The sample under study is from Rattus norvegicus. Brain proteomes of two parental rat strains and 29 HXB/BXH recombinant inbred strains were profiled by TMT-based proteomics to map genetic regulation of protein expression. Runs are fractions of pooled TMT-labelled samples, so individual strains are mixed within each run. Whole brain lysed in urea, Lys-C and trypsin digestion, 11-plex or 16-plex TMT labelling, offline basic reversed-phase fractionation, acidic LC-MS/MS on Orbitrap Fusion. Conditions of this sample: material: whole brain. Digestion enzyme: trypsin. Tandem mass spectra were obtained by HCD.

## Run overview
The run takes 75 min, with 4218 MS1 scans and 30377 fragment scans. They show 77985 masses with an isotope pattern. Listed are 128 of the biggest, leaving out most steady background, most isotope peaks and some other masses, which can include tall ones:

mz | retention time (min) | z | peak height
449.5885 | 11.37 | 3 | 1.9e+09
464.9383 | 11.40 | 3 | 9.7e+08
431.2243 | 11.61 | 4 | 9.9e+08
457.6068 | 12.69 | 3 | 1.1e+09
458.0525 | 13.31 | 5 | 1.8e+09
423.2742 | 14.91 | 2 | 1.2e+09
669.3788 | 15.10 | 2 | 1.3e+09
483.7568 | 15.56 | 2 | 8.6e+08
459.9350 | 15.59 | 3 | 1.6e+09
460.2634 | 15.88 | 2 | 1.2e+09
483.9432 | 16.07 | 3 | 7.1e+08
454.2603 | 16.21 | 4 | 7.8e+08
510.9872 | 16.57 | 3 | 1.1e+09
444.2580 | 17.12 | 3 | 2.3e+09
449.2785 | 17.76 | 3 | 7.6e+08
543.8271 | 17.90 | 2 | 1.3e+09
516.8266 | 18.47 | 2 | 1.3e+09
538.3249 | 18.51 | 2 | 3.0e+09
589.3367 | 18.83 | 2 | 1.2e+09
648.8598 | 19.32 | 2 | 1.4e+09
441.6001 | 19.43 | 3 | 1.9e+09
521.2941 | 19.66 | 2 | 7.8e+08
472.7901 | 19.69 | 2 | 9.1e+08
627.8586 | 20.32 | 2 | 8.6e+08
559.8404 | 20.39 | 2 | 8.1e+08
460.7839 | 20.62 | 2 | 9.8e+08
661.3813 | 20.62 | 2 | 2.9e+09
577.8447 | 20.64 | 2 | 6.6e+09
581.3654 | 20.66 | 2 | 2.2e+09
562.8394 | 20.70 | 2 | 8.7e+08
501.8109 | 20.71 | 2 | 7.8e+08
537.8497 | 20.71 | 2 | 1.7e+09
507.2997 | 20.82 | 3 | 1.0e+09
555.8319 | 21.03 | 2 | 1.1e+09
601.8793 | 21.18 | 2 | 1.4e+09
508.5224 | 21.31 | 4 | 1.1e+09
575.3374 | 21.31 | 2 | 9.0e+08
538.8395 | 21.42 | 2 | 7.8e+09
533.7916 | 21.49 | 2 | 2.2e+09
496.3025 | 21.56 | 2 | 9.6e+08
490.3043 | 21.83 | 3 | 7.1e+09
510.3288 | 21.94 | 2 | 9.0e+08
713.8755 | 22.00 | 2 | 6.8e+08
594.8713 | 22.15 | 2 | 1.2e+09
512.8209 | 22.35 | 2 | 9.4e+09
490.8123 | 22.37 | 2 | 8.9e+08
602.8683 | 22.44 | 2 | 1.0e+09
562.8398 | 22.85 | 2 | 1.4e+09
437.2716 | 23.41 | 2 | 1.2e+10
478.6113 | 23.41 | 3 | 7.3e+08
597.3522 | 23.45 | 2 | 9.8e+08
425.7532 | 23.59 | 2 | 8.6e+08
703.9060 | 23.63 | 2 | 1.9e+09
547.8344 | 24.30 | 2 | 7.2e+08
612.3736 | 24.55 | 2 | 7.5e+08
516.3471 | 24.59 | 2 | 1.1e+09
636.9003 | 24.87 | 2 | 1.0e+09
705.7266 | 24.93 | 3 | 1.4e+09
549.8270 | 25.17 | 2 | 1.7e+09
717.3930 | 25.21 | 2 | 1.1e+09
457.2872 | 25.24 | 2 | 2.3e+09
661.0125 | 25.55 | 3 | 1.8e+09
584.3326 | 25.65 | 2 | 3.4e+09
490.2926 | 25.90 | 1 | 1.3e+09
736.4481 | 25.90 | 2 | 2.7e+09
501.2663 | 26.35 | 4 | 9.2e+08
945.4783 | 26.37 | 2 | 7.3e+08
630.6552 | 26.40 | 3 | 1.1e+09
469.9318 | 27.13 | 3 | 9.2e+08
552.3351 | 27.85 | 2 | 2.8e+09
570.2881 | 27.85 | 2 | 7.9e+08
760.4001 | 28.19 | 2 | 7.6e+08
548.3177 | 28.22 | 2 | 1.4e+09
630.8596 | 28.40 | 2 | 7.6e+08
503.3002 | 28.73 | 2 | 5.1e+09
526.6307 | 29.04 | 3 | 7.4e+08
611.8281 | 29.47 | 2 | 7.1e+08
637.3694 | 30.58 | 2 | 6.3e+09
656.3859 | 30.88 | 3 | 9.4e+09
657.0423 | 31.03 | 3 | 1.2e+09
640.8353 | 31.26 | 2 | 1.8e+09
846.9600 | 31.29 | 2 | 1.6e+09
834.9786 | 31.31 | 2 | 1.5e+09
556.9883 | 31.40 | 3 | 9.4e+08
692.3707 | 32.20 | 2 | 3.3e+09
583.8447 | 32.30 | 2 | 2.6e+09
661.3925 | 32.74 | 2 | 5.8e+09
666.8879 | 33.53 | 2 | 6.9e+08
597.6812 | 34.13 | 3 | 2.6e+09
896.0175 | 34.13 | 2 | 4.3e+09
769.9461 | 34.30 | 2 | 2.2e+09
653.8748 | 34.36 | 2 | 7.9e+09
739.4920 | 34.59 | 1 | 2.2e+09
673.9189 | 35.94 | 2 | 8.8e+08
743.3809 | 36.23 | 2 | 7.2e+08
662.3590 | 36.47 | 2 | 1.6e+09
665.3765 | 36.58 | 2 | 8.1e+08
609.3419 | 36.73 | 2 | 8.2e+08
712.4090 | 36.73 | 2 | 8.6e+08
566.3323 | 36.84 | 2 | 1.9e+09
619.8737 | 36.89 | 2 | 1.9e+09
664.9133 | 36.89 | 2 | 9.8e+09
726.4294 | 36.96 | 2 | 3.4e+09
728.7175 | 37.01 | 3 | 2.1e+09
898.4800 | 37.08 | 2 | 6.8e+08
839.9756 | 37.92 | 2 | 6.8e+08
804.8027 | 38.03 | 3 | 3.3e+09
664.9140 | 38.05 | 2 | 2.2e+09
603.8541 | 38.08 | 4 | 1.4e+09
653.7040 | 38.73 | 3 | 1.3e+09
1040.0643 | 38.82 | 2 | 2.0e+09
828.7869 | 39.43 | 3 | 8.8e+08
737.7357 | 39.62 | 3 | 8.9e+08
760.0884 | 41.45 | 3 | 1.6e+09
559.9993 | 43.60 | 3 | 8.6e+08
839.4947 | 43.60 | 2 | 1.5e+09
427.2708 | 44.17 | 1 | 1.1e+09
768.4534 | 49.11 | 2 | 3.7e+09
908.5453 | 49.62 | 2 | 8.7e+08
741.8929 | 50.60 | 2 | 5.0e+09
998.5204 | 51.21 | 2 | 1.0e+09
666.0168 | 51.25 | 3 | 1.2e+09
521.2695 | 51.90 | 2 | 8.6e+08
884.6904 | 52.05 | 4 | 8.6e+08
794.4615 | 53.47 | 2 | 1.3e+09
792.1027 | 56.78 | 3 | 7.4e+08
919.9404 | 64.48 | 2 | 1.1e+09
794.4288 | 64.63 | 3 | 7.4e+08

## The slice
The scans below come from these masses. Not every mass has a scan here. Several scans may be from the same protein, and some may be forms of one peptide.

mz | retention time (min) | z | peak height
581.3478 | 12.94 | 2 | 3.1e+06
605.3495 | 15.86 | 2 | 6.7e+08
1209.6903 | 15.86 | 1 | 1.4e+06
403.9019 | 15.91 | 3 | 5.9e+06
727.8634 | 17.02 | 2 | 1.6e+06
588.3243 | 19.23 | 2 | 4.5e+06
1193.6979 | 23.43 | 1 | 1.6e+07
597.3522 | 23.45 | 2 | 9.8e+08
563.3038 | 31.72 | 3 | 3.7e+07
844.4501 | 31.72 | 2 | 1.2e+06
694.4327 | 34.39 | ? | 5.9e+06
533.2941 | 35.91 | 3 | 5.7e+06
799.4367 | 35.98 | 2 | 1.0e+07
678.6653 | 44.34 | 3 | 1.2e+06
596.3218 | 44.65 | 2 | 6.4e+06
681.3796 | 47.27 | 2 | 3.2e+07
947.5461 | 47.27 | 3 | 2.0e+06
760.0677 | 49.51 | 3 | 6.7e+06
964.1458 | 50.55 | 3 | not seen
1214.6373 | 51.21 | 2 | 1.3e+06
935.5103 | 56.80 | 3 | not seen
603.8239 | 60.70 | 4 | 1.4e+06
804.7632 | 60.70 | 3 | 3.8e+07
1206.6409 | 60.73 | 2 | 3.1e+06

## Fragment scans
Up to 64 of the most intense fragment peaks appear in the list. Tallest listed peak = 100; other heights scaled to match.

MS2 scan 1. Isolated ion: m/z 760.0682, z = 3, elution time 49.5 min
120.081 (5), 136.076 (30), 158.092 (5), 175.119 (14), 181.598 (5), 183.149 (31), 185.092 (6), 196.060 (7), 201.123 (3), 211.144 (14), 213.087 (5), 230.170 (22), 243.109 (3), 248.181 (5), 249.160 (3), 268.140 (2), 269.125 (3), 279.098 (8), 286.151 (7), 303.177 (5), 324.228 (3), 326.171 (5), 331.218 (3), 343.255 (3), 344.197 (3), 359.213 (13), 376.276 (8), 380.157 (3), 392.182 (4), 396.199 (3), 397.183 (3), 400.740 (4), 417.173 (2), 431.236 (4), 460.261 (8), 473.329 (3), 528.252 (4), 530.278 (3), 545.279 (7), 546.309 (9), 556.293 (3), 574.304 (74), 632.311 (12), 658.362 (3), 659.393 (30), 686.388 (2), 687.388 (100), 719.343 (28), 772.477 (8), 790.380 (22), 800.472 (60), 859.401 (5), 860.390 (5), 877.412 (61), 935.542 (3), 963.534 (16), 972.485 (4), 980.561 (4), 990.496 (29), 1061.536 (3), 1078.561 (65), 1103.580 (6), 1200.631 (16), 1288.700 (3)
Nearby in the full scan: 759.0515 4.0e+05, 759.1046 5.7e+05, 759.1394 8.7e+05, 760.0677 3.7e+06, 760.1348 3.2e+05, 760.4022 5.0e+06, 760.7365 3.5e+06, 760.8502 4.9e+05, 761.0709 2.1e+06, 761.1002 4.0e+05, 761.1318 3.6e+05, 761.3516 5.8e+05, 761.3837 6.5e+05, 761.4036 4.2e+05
Proposed peptide: [TMT6plex]-ETNLLYDPLLSASSNQQR
Assignment confidence: almost certain
From: Glutamyl aminopeptidase (Enpep, P50123)
Peak assignments:
- 687.388: b4+
- 574.304: b3+
- 1078.561: b7+
- 877.412: y8+
- 800.472: b5+
- 183.149: internal-PL-CO
- 659.393: a4+
- 136.076: immonium Y
- 990.496: y9+
- 719.343: y6+
- 230.170: tag ion
- 790.380: y7+
- 1200.631: y11+
- 963.534: b6+
- 175.119: y1+
- 211.144: internal-PL
- 359.213: b1+
- 632.311: y5+
- 546.309: a3+
- 772.477: a5+
- 460.261: b2+
- 279.098: internal-YD
- 545.279: y4+
- 286.151: y2-NH3+
- 185.092: internal-DP-CO
- 1103.580: y10+
- 326.171: internal-DPL
- 859.401: y8-H2O+
- 303.177: y2+
- 213.087: internal-DP
- 860.390: y8-NH3+
- 158.092: y1-NH3+
- 528.252: y4-NH3+
- 972.485: y9-H2O+
- 431.236: y3+
- 392.182: internal-LYD
- 331.218: a1+
- 1061.536: b7-NH3+
- 935.542: a6+
- 201.123: internal-LS
- 324.228: internal-PLL
- 243.109: internal-NQ
- 556.293: b3-H2O+
- 1288.700: b9+
- 417.173: internal-SSNQ

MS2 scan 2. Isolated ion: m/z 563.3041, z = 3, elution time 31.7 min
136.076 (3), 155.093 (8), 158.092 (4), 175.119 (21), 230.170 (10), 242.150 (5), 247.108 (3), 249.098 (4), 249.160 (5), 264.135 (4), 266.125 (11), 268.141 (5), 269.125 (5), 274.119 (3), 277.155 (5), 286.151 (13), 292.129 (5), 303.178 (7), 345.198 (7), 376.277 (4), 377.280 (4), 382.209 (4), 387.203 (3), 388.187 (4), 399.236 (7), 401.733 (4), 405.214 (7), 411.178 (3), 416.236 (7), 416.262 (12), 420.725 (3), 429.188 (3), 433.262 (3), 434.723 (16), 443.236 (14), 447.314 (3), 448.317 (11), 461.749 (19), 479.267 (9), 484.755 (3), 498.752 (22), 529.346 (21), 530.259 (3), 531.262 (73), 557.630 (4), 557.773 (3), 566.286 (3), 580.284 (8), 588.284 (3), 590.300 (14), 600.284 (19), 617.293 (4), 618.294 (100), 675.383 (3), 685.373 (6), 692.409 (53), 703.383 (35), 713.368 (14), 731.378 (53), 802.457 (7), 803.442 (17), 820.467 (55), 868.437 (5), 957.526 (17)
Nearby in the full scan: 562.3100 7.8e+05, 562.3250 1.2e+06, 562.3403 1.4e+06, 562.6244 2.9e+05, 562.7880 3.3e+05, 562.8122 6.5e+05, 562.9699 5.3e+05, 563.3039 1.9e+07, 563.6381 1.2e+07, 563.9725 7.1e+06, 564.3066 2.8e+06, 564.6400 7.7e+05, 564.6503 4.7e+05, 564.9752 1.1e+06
Proposed peptide: [TMT6plex]-DADSIHQYLLQR
Assignment confidence: almost certain
From: Aminopeptidase (Npepps, F1M9V7)
Peak assignments:
- 618.294: b4+
- 531.262: b3+
- 820.467: y6+
- 731.378: b5+
- 692.409: y5+
- 703.383: a5+
- 498.752: b7++
- 175.119: y1+
- 529.346: y4+
- 600.284: b4-H2O+
- 957.526: y7+
- 803.442: y6-NH3+
- 434.723: b6++
- 590.300: a4+
- 713.368: b5-H2O+
- 286.151: y2-NH3+
- 416.262: y3+
- 266.125: internal-HQ
- 230.170: tag ion
- 479.267: y7++
- 580.284: b8++
- 405.214: internal-QYL
- 416.236: b2+
- 345.198: b1+
- 303.178: y2+
- 399.236: y3-NH3+
- 868.437: b6+
- 292.129: internal-QY
- 242.150: internal-LQ
- 249.160: internal-YL-CO
- 277.155: internal-YL
- 264.135: internal-QY-CO
- 158.092: y1-NH3+
- 557.630: precursor-NH3+++
- 136.076: immonium Y
- 429.188: internal-HQY
- 675.383: y5-NH3+

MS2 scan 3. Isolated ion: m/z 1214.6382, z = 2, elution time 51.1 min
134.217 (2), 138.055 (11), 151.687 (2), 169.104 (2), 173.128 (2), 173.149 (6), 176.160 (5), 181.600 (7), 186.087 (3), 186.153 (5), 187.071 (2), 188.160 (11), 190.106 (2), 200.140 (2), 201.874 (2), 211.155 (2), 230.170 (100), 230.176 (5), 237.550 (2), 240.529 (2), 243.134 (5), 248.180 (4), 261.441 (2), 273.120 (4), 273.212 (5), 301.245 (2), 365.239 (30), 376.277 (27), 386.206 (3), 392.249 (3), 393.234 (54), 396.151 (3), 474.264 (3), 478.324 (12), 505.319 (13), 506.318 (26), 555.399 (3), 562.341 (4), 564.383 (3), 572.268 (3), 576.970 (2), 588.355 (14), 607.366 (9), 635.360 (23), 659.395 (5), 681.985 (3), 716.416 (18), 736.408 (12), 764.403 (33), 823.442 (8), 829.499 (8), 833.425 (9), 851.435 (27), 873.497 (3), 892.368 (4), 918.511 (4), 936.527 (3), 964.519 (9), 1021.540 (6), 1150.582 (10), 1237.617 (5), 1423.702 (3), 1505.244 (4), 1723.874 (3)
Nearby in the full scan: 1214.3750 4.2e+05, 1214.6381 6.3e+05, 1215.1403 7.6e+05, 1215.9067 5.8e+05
Proposed peptide: [TMT6plex]-YIEESIGESANLLGAM[Oxidation]EK[TMT6plex]
Assignment confidence: almost certain
From: Vesicular glutamate transporter 2 (Slc17a6, Q9JI12)
Peak assignments:
- 230.170: tag ion
- 393.234: b1+
- 764.403: b4+
- 365.239: a1+
- 851.435: b5+
- 376.277: y1+
- 506.318: b2+
- 635.360: b3+
- 716.416: y5-CH4SO+
- 588.355: y3-CH4SO+
- 505.319: y2+
- 736.408: a4+
- 478.324: a2+
- 1150.582: b8+
- 964.519: b6+
- 607.366: a3+
- 833.425: b5-H2O+
- 829.499: y6-CH4SO+
- 823.442: a5+
- 1021.540: b7+
- 659.395: y4-CH4SO+
- 1237.617: b9+
- 243.134: internal-IE
- 273.120: internal-SAN
- 936.527: a6+
- 186.087: internal-AN
- 386.206: internal-SANL
- 187.071: internal-GE

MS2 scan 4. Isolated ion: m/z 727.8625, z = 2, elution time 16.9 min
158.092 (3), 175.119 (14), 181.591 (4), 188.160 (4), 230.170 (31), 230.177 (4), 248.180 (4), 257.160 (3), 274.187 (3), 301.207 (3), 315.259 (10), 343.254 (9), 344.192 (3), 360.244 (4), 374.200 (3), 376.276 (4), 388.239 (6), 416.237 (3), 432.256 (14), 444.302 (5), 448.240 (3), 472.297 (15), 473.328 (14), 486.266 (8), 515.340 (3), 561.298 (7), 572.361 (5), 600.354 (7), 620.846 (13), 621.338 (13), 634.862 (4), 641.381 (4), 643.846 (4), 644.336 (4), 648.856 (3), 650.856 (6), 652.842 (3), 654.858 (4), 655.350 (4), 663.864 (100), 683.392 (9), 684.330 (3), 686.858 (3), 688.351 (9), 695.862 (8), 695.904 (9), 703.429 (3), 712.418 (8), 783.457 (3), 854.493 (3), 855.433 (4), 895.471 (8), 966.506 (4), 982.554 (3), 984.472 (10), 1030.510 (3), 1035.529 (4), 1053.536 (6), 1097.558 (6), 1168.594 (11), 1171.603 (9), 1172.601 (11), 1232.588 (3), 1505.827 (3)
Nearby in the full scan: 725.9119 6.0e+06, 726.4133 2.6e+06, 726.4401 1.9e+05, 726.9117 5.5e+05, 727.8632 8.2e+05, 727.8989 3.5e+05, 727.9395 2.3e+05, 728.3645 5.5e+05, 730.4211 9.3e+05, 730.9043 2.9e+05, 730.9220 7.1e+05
Proposed peptide: [TMT6plex]-LEQM[Oxidation]M[Oxidation]EASVR
Assignment confidence: almost certain
From: Vacuolar protein sorting 13 homolog C (Vps13c, A0A8I5ZMR7)
Peak assignments:
- 230.170: tag ion
- 472.297: b2+
- 432.256: y4+
- 175.119: y1+
- 315.259: a1+
- 343.254: b1+
- 683.392: b4-CH4SO+
- 695.862: precursor-CH4SO++
- 600.354: b3+
- 561.298: y5+
- 444.302: a2+
- 572.361: a3+
- 644.336: y6-CH4SO+
- 257.160: y2-NH3+
- 274.187: y2+
- 344.192: y3-NH3+
- 158.092: y1-NH3+
- 1030.510: b7-CH4SO+

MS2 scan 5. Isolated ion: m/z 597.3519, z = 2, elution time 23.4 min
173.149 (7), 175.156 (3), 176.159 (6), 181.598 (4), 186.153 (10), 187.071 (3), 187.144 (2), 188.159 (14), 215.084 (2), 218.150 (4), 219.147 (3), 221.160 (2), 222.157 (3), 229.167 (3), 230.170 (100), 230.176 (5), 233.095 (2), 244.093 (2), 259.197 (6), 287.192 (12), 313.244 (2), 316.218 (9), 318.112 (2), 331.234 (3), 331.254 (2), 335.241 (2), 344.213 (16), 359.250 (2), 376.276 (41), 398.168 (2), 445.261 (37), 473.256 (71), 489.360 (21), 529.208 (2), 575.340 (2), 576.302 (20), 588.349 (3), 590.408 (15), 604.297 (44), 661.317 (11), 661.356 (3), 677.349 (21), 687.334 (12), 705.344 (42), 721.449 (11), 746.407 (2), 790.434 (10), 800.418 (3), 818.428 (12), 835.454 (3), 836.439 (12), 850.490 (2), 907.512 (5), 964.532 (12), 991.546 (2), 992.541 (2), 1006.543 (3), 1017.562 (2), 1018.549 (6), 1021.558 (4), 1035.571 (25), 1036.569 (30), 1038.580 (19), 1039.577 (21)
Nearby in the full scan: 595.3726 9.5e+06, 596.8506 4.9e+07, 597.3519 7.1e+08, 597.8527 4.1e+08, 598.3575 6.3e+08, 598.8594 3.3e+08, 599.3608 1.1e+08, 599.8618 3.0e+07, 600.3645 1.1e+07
Proposed peptide: [TMT6plex]-GGEMTLK[TMT6plex]
Assignment confidence: almost certain
From: Protein NDRG2 (Ndrg2, Q8VBU2)
Peak assignments:
- 230.170: tag ion
- 473.256: b3+
- 604.297: b4+
- 705.344: b5+
- 376.276: y1+
- 445.261: a3+
- 677.349: a5+
- 489.360: y2+
- 576.302: a4+
- 344.213: b2+
- 590.408: y3+
- 287.192: b1+
- 687.334: b5-H2O+
- 818.428: b6+
- 721.449: y4+
- 790.434: a6+
- 316.218: a2+
- 259.197: a1+
- 907.512: y6+
- 800.418: b6-H2O+
- 187.071: internal-GE
- 588.349: precursor-H2O++
- 318.112: internal-GEM
- 850.490: y5+
- 359.250: y1-NH3+
- 215.084: internal-MT-H2O
- 233.095: internal-MT

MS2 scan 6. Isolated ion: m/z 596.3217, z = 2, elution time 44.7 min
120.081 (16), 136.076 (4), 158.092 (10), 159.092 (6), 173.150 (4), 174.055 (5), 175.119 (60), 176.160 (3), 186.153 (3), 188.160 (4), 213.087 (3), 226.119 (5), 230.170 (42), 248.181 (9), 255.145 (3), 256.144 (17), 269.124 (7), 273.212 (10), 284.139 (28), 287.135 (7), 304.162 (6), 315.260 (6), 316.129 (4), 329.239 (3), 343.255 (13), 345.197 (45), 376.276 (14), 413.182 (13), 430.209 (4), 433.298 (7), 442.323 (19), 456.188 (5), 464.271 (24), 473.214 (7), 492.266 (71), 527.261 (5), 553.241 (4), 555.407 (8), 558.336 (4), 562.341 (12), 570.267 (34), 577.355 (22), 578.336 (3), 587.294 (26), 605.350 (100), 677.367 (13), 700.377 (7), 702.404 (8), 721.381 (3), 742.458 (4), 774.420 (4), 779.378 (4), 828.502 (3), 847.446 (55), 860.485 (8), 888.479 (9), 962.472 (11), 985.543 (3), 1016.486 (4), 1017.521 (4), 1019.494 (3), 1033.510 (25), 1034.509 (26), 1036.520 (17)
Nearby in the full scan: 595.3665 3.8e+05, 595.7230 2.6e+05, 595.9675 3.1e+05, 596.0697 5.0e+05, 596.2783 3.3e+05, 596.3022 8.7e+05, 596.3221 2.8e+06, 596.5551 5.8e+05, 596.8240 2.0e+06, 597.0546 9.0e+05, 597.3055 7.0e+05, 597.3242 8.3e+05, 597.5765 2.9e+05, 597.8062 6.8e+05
Proposed peptide: [TMT6plex]-DFLPWER
Assignment confidence: almost certain
From: Glutamyl aminopeptidase (Enpep, P50123)
Peak assignments:
- 605.350: b3+
- 492.266: b2+
- 175.119: y1+
- 847.446: y6+
- 345.197: b1+
- 230.170: tag ion
- 570.267: y4-NH3+
- 284.139: internal-PW
- 587.294: y4+
- 464.271: a2+
- 577.355: a3+
- 256.144: internal-PW-CO
- 120.081: immonium F
- 413.182: internal-PWE
- 158.092: y1-NH3+
- 888.479: b5+
- 860.485: a5+
- 702.404: b4+
- 287.135: y2-NH3+
- 700.377: y5+
- 473.214: y3-NH3+
- 159.092: immonium W
- 304.162: y2+
- 1017.521: b6+
- 316.129: internal-WE

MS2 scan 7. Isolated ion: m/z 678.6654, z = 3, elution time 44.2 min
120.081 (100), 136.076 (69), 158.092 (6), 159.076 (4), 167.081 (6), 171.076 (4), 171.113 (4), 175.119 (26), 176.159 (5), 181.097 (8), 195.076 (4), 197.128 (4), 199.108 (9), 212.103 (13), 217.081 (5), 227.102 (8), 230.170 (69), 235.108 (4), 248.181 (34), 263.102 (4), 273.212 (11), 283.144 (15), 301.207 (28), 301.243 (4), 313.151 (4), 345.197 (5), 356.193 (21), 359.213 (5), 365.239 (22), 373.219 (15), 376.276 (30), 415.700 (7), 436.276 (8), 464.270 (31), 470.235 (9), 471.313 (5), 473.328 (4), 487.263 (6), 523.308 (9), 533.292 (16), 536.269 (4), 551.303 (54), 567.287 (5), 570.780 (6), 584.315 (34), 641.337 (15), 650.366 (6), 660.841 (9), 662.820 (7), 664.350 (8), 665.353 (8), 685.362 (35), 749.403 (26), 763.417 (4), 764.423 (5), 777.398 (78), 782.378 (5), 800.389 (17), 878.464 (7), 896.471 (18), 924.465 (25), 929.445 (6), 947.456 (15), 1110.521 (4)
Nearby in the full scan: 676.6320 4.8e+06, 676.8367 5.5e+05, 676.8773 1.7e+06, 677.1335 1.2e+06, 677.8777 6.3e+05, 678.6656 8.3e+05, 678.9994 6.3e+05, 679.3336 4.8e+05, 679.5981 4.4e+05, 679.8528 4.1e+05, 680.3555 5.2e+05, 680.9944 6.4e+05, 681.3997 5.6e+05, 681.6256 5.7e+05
Proposed peptide: [TMT6plex]-AYSPEFYFDTPNPTR
Assignment confidence: almost certain
From: MAM domain-containing glycosylphosphatidylinositol anchor protein 1 (Mdga1, P85171)
Peak assignments:
- 120.081: immonium F
- 777.398: b5+
- 136.076: immonium Y
- 230.170: tag ion
- 551.303: b3+
- 685.362: y6+
- 584.315: y5+
- 464.270: b2+
- 301.207: b1+
- 175.119: y1+
- 749.403: a5+
- 924.465: b6+
- 356.193: y3-NH3+
- 896.471: a6+
- 800.389: y7+
- 533.292: b3-H2O+
- 373.219: y3+
- 947.456: y8+
- 212.103: internal-PN
- 273.212: a1+
- 523.308: a3+
- 199.108: internal-TP
- 470.235: y4-NH3+
- 436.276: a2+
- 227.102: internal-PE
- 181.097: internal-TP-H2O
- 487.263: y4+
- 158.092: y1-NH3+
- 929.445: y8-H2O+
- 567.287: y5-NH3+
- 782.378: y7-H2O+
- 217.081: internal-DT
- 263.102: internal-FD
- 235.108: internal-FD-CO
- 171.113: internal-TP-CO
- 1110.521: y9+
- 313.151: internal-TPN

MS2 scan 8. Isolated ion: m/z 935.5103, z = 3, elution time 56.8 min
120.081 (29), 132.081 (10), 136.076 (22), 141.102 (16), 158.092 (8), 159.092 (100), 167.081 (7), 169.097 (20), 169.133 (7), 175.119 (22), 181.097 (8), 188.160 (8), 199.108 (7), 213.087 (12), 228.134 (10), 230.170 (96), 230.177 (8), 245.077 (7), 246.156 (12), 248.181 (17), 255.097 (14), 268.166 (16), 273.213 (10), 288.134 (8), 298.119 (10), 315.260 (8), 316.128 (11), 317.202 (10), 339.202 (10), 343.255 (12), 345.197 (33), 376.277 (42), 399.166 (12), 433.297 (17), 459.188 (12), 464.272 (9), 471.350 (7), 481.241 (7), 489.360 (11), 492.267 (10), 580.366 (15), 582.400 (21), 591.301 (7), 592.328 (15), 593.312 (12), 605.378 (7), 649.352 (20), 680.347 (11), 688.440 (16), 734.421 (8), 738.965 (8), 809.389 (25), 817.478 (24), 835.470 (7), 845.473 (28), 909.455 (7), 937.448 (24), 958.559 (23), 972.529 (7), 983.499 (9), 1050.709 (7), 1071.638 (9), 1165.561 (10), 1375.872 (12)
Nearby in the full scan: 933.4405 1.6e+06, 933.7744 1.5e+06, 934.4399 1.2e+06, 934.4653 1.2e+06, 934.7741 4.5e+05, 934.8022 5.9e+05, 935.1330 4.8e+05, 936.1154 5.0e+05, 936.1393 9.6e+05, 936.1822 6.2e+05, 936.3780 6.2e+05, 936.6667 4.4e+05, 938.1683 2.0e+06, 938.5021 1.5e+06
Proposed peptide: [Acetyl]-TEWETATPAVAETPDIK[TMT6plex]LFGK[TMT6plex]
Assignment confidence: highly likely
From: Small ribosomal subunit protein uS7 (Rps5, P24050)
Peak assignments:
- 159.092: immonium W
- 230.170: tag ion
- 376.277: y1+
- 120.081: immonium F
- 582.400: y6++
- 433.297: y2+
- 268.166: internal-PAV
- 688.440: y8++
- 580.366: y3+
- 255.097: b2-H2O+
- 1375.872: y8+
- 459.188: b3+
- 339.202: internal-PAVA
- 738.965: y9++
- 1050.709: y5+

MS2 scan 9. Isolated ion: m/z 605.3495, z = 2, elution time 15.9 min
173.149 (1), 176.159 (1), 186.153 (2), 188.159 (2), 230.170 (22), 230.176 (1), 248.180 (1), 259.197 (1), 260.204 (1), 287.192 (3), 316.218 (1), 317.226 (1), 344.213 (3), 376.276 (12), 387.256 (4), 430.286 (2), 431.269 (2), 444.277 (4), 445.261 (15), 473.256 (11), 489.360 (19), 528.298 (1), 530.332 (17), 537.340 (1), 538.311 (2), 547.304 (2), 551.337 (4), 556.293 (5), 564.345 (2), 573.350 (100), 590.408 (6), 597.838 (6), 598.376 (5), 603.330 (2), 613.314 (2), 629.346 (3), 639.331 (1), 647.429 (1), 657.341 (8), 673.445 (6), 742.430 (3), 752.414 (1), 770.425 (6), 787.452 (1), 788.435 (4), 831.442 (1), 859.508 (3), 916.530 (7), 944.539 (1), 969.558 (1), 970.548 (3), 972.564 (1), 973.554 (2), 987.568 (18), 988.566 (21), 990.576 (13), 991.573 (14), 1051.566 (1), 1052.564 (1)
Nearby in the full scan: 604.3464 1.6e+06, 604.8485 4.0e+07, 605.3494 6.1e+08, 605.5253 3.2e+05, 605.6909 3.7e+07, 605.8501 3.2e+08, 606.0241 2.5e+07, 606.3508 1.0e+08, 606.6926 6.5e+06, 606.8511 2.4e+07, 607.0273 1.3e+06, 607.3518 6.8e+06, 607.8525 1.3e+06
Compared with scan 5, the neutral mass is about 16.00 Da heavier. Shared peaks include that scan's b1+, b2+, b3+, y1+, y2+ and y3+.
Proposed peptide: [TMT6plex]-GGEM[Oxidation]TLK[TMT6plex]
Assignment confidence: almost certain
From: Protein NDRG2 (Ndrg2, Q8VBU2)
Peak assignments:
- 573.350: precursor-CH4SO++
- 230.170: tag ion
- 489.360: y2+
- 445.261: a3+
- 376.276: y1+
- 473.256: b3+
- 657.341: b5-CH4SO+
- 673.445: y4-CH4SO+
- 770.425: b6-CH4SO+
- 590.408: y3+
- 556.293: b4-CH4SO+
- 344.213: b2+
- 287.192: b1+
- 859.508: y6-CH4SO+
- 259.197: a1+
- 316.218: a2+

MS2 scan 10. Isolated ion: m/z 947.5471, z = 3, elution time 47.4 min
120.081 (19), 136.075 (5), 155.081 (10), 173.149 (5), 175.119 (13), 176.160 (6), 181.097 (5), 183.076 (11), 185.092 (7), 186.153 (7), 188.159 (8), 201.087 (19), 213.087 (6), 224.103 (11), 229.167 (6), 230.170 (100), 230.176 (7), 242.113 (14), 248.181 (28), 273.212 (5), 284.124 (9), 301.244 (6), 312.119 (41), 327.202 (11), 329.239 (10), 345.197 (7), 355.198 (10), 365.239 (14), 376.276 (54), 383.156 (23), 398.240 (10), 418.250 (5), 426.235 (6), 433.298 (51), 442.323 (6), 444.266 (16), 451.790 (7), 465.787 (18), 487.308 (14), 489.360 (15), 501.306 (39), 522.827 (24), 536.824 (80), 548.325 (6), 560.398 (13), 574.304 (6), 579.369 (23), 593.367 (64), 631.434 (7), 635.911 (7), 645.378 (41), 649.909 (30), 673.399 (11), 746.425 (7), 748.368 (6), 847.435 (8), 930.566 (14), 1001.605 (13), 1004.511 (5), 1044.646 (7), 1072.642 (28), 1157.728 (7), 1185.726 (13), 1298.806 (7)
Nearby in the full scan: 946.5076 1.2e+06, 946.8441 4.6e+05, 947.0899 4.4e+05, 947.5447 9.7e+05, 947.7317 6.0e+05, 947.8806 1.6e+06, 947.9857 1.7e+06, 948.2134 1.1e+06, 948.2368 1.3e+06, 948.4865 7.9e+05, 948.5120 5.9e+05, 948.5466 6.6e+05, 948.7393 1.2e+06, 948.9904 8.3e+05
Proposed peptide: [TMT6plex]-VDK[TMT6plex]EAALLPSGLALEETPDGK[TMT6plex]
Assignment confidence: almost certain
From: MAM domain-containing glycosylphosphatidylinositol anchor protein 1 (Mdga1, P85171)
Peak assignments:
- 230.170: tag ion
- 536.824: b6++
- 593.367: b7++
- 376.276: y1+
- 433.298: y2+
- 645.378: y4+
- 501.306: b5++
- 649.909: b8++
- 1072.642: b6+
- 201.087: internal-EA
- 465.787: b4++
- 444.266: b2+
- 242.113: internal-PSG
- 930.566: b4+
- 487.308: internal-K[TMT6plex]E
- 1185.726: b7+
- 1001.605: b5+
- 224.103: internal-PSG-H2O
- 183.076: internal-EA-H2O
- 355.198: internal-LPSG
- 329.239: b1+
- 185.092: internal-PS
- 1157.728: a7+
- 1298.806: b8+
- 1044.646: a6+
- 746.425: y5+
- 548.325: y3+
- 426.235: internal-PSGLA
- 213.087: internal-PD
- 301.244: a1+
- 1004.511: y7+

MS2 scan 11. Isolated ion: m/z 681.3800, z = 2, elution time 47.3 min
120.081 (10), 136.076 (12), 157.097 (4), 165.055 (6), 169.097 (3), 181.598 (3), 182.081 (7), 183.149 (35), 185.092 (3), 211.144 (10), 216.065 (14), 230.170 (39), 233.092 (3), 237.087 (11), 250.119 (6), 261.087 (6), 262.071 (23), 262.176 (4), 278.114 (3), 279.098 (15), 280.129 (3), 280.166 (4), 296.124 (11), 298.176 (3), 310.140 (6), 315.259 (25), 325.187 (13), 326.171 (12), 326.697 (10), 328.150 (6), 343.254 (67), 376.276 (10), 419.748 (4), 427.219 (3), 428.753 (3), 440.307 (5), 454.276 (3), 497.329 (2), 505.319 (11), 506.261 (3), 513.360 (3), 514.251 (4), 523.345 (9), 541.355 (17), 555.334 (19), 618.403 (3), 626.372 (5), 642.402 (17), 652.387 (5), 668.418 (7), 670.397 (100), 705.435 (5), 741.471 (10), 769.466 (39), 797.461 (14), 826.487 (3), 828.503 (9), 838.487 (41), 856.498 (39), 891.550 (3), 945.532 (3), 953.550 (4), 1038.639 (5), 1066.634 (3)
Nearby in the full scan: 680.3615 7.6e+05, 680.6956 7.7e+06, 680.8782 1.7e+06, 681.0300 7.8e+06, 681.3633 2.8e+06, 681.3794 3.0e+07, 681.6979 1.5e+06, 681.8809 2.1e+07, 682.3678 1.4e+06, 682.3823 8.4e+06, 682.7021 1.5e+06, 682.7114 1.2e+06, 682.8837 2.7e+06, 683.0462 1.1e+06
Proposed peptide: [TMT6plex]-LPTEVSPINY
Assignment confidence: almost certain
From: Aminopeptidase (Npepps, F1M9V7)
Peak assignments:
- 670.397: b4+
- 343.254: b1+
- 838.487: b6-H2O+
- 856.498: b6+
- 230.170: tag ion
- 769.466: b5+
- 183.149: internal-PI-CO
- 315.259: a1+
- 541.355: b3+
- 642.402: a4+
- 279.098: y2-NH3+
- 325.187: internal-PIN
- 136.076: immonium Y
- 296.124: y2+
- 741.471: a5+
- 211.144: internal-PI
- 523.345: b3-H2O+
- 828.503: a6+
- 182.081: y1+
- 328.150: internal-PTE
- 310.140: internal-PTE-H2O
- 440.307: b2+
- 652.387: b4-H2O+
- 1038.639: a8+
- 157.097: internal-SP-CO
- 514.251: internal-PTEVS
- 953.550: b7+
- 280.166: internal-SPI-H2O
- 506.261: y4+
- 513.360: a3+
- 185.092: internal-SP
- 1066.634: b8+
- 427.219: internal-PTEV
- 298.176: internal-SPI
- 278.114: y2-H2O+

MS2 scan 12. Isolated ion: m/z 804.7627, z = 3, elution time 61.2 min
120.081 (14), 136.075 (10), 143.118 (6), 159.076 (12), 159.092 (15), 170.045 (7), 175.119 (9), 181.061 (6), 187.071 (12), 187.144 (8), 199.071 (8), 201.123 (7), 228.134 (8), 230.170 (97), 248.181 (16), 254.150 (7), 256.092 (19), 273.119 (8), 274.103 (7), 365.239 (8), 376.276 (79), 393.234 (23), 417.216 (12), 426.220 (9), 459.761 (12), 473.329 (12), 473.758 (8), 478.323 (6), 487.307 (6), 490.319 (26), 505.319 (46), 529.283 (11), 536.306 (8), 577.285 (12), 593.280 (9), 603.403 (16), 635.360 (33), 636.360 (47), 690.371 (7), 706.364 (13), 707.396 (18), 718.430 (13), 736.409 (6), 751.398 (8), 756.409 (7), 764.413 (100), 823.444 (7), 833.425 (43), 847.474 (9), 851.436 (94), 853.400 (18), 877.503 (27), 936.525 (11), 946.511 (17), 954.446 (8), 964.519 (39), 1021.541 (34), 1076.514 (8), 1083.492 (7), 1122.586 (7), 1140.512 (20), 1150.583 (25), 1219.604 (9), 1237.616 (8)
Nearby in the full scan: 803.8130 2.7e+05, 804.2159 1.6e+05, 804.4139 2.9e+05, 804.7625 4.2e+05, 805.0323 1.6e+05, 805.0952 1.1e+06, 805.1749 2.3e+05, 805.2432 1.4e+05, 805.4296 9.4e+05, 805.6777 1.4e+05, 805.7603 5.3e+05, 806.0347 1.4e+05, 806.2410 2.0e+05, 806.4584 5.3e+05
Against scan 3, this peptide measures about 16.00 Da lighter. Shared peaks include that scan's b3+, b5+, b6+, b7+, b8+, b9+, y1+ and y2+.
Proposed peptide: [TMT6plex]-YIEESIGESANLLGAMEK[TMT6plex]
Assignment confidence: almost certain
From: Vesicular glutamate transporter 2 (Slc17a6, Q9JI12)
Peak assignments:
- 230.170: tag ion
- 851.436: b5+
- 376.276: y1+
- 636.360: y3+
- 505.319: y2+
- 833.425: b5-H2O+
- 964.519: b6+
- 1021.541: b7+
- 635.360: b3+
- 877.503: y6+
- 1150.583: b8+
- 393.234: b1+
- 256.092: internal-GES-H2O
- 707.396: y4+
- 946.511: b6-H2O+
- 159.076: internal-SA
- 187.071: internal-GE
- 936.525: a6+
- 136.075: immonium Y
- 1219.604: b9-H2O+
- 365.239: a1+
- 1237.616: b9+
- 273.119: internal-SAN
- 228.134: internal-NL
- 201.123: internal-SI
- 690.371: y4-NH3+
- 823.444: a5+
- 1122.586: a8+
- 274.103: internal-GES
- 478.323: a2+
- 487.307: y2-H2O+

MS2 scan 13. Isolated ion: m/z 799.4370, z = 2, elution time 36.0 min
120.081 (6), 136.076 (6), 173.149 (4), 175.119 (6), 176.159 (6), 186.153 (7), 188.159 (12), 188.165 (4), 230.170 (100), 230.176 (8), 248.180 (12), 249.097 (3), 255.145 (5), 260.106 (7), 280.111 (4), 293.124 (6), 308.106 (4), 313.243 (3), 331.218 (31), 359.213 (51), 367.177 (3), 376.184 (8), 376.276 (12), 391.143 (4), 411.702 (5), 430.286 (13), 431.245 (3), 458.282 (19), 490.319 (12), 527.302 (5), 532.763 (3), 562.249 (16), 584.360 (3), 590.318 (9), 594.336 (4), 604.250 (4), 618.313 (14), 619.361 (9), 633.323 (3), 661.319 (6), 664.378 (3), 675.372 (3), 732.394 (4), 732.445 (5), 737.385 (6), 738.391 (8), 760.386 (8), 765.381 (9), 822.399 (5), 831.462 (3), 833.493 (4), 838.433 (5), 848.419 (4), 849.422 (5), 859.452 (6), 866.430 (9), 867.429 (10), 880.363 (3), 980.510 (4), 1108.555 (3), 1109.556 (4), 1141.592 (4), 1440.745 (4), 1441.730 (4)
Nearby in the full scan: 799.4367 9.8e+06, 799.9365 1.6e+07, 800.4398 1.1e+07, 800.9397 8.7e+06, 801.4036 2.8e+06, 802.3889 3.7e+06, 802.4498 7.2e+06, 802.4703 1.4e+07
Proposed peptide: [TMT6plex]-EVC[Carbamidomethyl]FTIENK[TMT6plex]
Assignment confidence: almost certain
From: Staphylococcal nuclease domain-containing protein 1 (Snd1, Q66X93)
Peak assignments:
- 230.170: tag ion
- 359.213: b1+
- 331.218: a1+
- 458.282: b2+
- 618.313: b3+
- 430.286: a2+
- 490.319: y2+
- 376.276: y1+
- 619.361: y3+
- 765.381: b4+
- 866.430: b5+
- 590.318: a3+
- 120.081: immonium F
- 737.385: a4+
- 732.445: y4+
- 838.433: a5+
- 848.419: b5-H2O+
- 833.493: y5+
- 1109.556: b7+ isotope
- 1108.555: b7+

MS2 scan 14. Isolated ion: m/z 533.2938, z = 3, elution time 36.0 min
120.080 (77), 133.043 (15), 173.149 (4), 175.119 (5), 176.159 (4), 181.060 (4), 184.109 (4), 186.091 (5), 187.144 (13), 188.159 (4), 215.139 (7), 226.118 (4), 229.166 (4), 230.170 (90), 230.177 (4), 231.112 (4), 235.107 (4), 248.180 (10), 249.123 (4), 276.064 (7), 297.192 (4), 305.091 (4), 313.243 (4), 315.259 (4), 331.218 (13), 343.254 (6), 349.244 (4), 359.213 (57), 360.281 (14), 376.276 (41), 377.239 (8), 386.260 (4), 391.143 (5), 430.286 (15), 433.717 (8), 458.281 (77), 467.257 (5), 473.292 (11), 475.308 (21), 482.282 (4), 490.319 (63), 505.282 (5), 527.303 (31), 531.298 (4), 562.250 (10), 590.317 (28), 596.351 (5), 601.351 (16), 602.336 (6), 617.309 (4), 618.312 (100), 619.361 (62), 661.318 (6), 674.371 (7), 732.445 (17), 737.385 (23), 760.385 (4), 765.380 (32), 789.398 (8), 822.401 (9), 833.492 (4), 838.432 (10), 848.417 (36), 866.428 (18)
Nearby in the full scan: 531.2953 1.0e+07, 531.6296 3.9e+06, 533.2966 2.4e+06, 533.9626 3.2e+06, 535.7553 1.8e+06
Same neutral mass as scan 13, in a different charge state and at about the same time. The peaks in common include that scan's b3+, b4+, b5+, y1+, y2+, y3+, y4+ and y5+.
Proposed peptide: [TMT6plex]-EVC[Carbamidomethyl]FTIENK[TMT6plex]
Assignment confidence: almost certain
From: Staphylococcal nuclease domain-containing protein 1 (Snd1, Q66X93)
Peak assignments:
- 618.312: b3+
- 230.170: tag ion
- 120.080: immonium F
- 458.281: b2+
- 490.319: y2+
- 619.361: y3+
- 359.213: b1+
- 376.276: y1+
- 848.417: b5-H2O+
- 765.380: b4+
- 590.317: a3+
- 737.385: a4+
- 866.428: b5+
- 732.445: y4+
- 601.351: y3-H2O+
- 430.286: a2+
- 133.043: immonium C(cam)
- 187.144: internal-TI-CO
- 331.218: a1+
- 473.292: y2-NH3+
- 838.432: a5+
- 215.139: internal-TI
- 602.336: y3-NH3+
- 231.112: internal-FT-H2O
- 249.123: internal-FT
- 833.492: y5+

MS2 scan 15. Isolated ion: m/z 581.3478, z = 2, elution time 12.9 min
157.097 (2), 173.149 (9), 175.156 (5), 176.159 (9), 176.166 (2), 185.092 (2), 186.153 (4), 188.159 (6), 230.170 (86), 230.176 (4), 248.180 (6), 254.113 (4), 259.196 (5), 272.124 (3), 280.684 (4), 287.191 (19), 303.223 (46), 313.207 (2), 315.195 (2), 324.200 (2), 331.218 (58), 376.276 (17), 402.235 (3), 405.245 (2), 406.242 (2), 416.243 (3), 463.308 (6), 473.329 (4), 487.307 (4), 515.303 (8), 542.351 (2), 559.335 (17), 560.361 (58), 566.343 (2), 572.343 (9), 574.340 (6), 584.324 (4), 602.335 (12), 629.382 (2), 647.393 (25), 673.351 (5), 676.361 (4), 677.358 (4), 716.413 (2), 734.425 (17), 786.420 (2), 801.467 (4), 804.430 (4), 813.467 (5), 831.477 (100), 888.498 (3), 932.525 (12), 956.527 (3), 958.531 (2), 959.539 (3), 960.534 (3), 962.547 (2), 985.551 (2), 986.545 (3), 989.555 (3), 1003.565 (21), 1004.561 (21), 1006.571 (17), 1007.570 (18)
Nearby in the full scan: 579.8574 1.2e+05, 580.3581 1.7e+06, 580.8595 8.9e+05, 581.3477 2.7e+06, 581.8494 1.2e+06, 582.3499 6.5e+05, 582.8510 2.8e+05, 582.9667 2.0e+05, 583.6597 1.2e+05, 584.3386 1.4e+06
Proposed peptide: [TMT6plex]-TPSSPSK[TMT6plex]
Assignment confidence: almost certain
From: Transforming, acidic coiled-coil containing protein 2 (Tacc2, A0A0G2K598)
Peak assignments:
- 831.477: y6+
- 230.170: tag ion
- 331.218: b1+
- 560.361: y3+
- 303.223: a1+
- 647.393: y4+
- 376.276: y1+
- 734.425: y5+
- 602.335: b4+
- 572.343: precursor-H2O++
- 515.303: b3+
- 574.340: a4+
- 463.308: y2+
- 813.467: y6-H2O+
- 254.113: internal-PSS-H2O
- 487.307: a3+
- 584.324: b4-H2O+
- 272.124: internal-PSS
- 416.243: y6++
- 786.420: b6+
- 185.092: internal-PS
- 629.382: y4-H2O+
- 324.200: y4++
- 157.097: internal-PS-CO
- 716.413: y5-H2O+
- 315.195: y4-H2O++
- 542.351: y3-H2O+

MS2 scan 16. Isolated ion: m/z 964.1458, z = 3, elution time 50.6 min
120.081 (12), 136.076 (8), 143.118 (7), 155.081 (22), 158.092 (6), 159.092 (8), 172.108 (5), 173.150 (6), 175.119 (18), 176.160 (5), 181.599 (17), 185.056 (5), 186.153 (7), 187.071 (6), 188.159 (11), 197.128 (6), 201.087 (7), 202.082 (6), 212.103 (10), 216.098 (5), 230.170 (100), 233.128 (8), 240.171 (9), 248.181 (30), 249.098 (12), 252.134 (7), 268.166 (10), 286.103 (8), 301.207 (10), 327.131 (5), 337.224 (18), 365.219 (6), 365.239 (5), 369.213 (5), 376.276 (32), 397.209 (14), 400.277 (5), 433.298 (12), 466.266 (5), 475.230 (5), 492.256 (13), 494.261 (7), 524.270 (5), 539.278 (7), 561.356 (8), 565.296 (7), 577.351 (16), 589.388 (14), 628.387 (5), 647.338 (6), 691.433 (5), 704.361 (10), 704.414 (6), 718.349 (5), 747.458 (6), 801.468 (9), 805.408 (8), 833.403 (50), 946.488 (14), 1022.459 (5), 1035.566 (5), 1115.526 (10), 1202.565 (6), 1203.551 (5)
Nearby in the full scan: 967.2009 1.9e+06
Proposed peptide: [TMT6plex]-AVC[Carbamidomethyl]SGEITDSAGVVLSPNWPEPYGR
Assignment confidence: highly likely
From: Seizure related 6 homolog (Sez6, F1MA42)
Peak assignments:
- 230.170: tag ion
- 833.403: b6+
- 175.119: y1+
- 946.488: b7+
- 492.256: y4+
- 301.207: b1+
- 704.361: b5+
- 1115.526: y9+
- 805.408: a6+
- 159.092: immonium W
- 136.076: immonium Y
- 1202.565: y10+
- 647.338: b4+
- 158.092: y1-NH3+
- 475.230: y4-NH3+
- 216.098: internal-SAG
- 400.277: b2+
- 718.349: y6+

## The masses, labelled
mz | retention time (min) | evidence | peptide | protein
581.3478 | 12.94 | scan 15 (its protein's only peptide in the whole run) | [TMT6plex]-TPSSPSK[TMT6plex] | Tacc2 (rests on one peptide)
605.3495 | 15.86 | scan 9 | [TMT6plex]-GGEM[Oxidation]TLK[TMT6plex] | Ndrg2
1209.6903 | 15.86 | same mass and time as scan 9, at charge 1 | [TMT6plex]-GGEM[Oxidation]TLK[TMT6plex] | Ndrg2
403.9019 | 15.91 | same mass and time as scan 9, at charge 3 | [TMT6plex]-GGEM[Oxidation]TLK[TMT6plex] | Ndrg2
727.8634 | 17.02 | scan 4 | [TMT6plex]-LEQM[Oxidation]M[Oxidation]EASVR | Vps13c
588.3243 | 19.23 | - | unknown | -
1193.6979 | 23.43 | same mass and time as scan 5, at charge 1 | [TMT6plex]-GGEMTLK[TMT6plex] | Ndrg2
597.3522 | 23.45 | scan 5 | [TMT6plex]-GGEMTLK[TMT6plex] | Ndrg2
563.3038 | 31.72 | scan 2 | [TMT6plex]-DADSIHQYLLQR | Npepps
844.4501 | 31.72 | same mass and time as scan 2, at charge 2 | [TMT6plex]-DADSIHQYLLQR | Npepps
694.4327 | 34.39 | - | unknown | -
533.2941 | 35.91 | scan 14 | [TMT6plex]-EVC[Carbamidomethyl]FTIENK[TMT6plex] | Snd1
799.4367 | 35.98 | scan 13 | [TMT6plex]-EVC[Carbamidomethyl]FTIENK[TMT6plex] | Snd1
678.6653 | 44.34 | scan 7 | [TMT6plex]-AYSPEFYFDTPNPTR | Mdga1
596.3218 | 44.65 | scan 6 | [TMT6plex]-DFLPWER | Enpep
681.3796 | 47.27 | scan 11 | [TMT6plex]-LPTEVSPINY | Npepps
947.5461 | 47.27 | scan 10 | [TMT6plex]-VDK[TMT6plex]EAALLPSGLALEETPDGK[TMT6plex] | Mdga1
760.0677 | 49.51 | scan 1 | [TMT6plex]-ETNLLYDPLLSASSNQQR | Enpep
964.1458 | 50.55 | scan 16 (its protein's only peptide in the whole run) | [TMT6plex]-AVC[Carbamidomethyl]SGEITDSAGVVLSPNWPEPYGR | Sez6 (rests on one peptide)
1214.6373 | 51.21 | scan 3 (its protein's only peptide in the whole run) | [TMT6plex]-YIEESIGESANLLGAM[Oxidation]EK[TMT6plex] | Slc17a6 (rests on one peptide)
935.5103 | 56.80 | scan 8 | [Acetyl]-TEWETATPAVAETPDIK[TMT6plex]LFGK[TMT6plex] | Rps5
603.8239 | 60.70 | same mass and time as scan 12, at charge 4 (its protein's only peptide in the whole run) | [TMT6plex]-YIEESIGESANLLGAMEK[TMT6plex] | Slc17a6 (rests on one peptide)
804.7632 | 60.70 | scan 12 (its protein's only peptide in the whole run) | [TMT6plex]-YIEESIGESANLLGAMEK[TMT6plex] | Slc17a6 (rests on one peptide)
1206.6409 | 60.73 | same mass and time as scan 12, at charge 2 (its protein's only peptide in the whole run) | [TMT6plex]-YIEESIGESANLLGAMEK[TMT6plex] | Slc17a6 (rests on one peptide)

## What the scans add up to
- Scans 1 and 6: 2 peptides of Glutamyl aminopeptidase (Enpep, P50123). These scans cover residues 361-378 and 679-685 of its 945 residues.
- Scans 2 and 11: 2 peptides of Aminopeptidase (Npepps, F1M9V7). These scans cover residues 55-64 and 902-913 of its 920 residues.
- Scans 7 and 10: 2 peptides of MAM domain-containing glycosylphosphatidylinositol anchor protein 1 (Mdga1, P85171). These scans cover residues 478-498 and 635-649 of its 956 residues.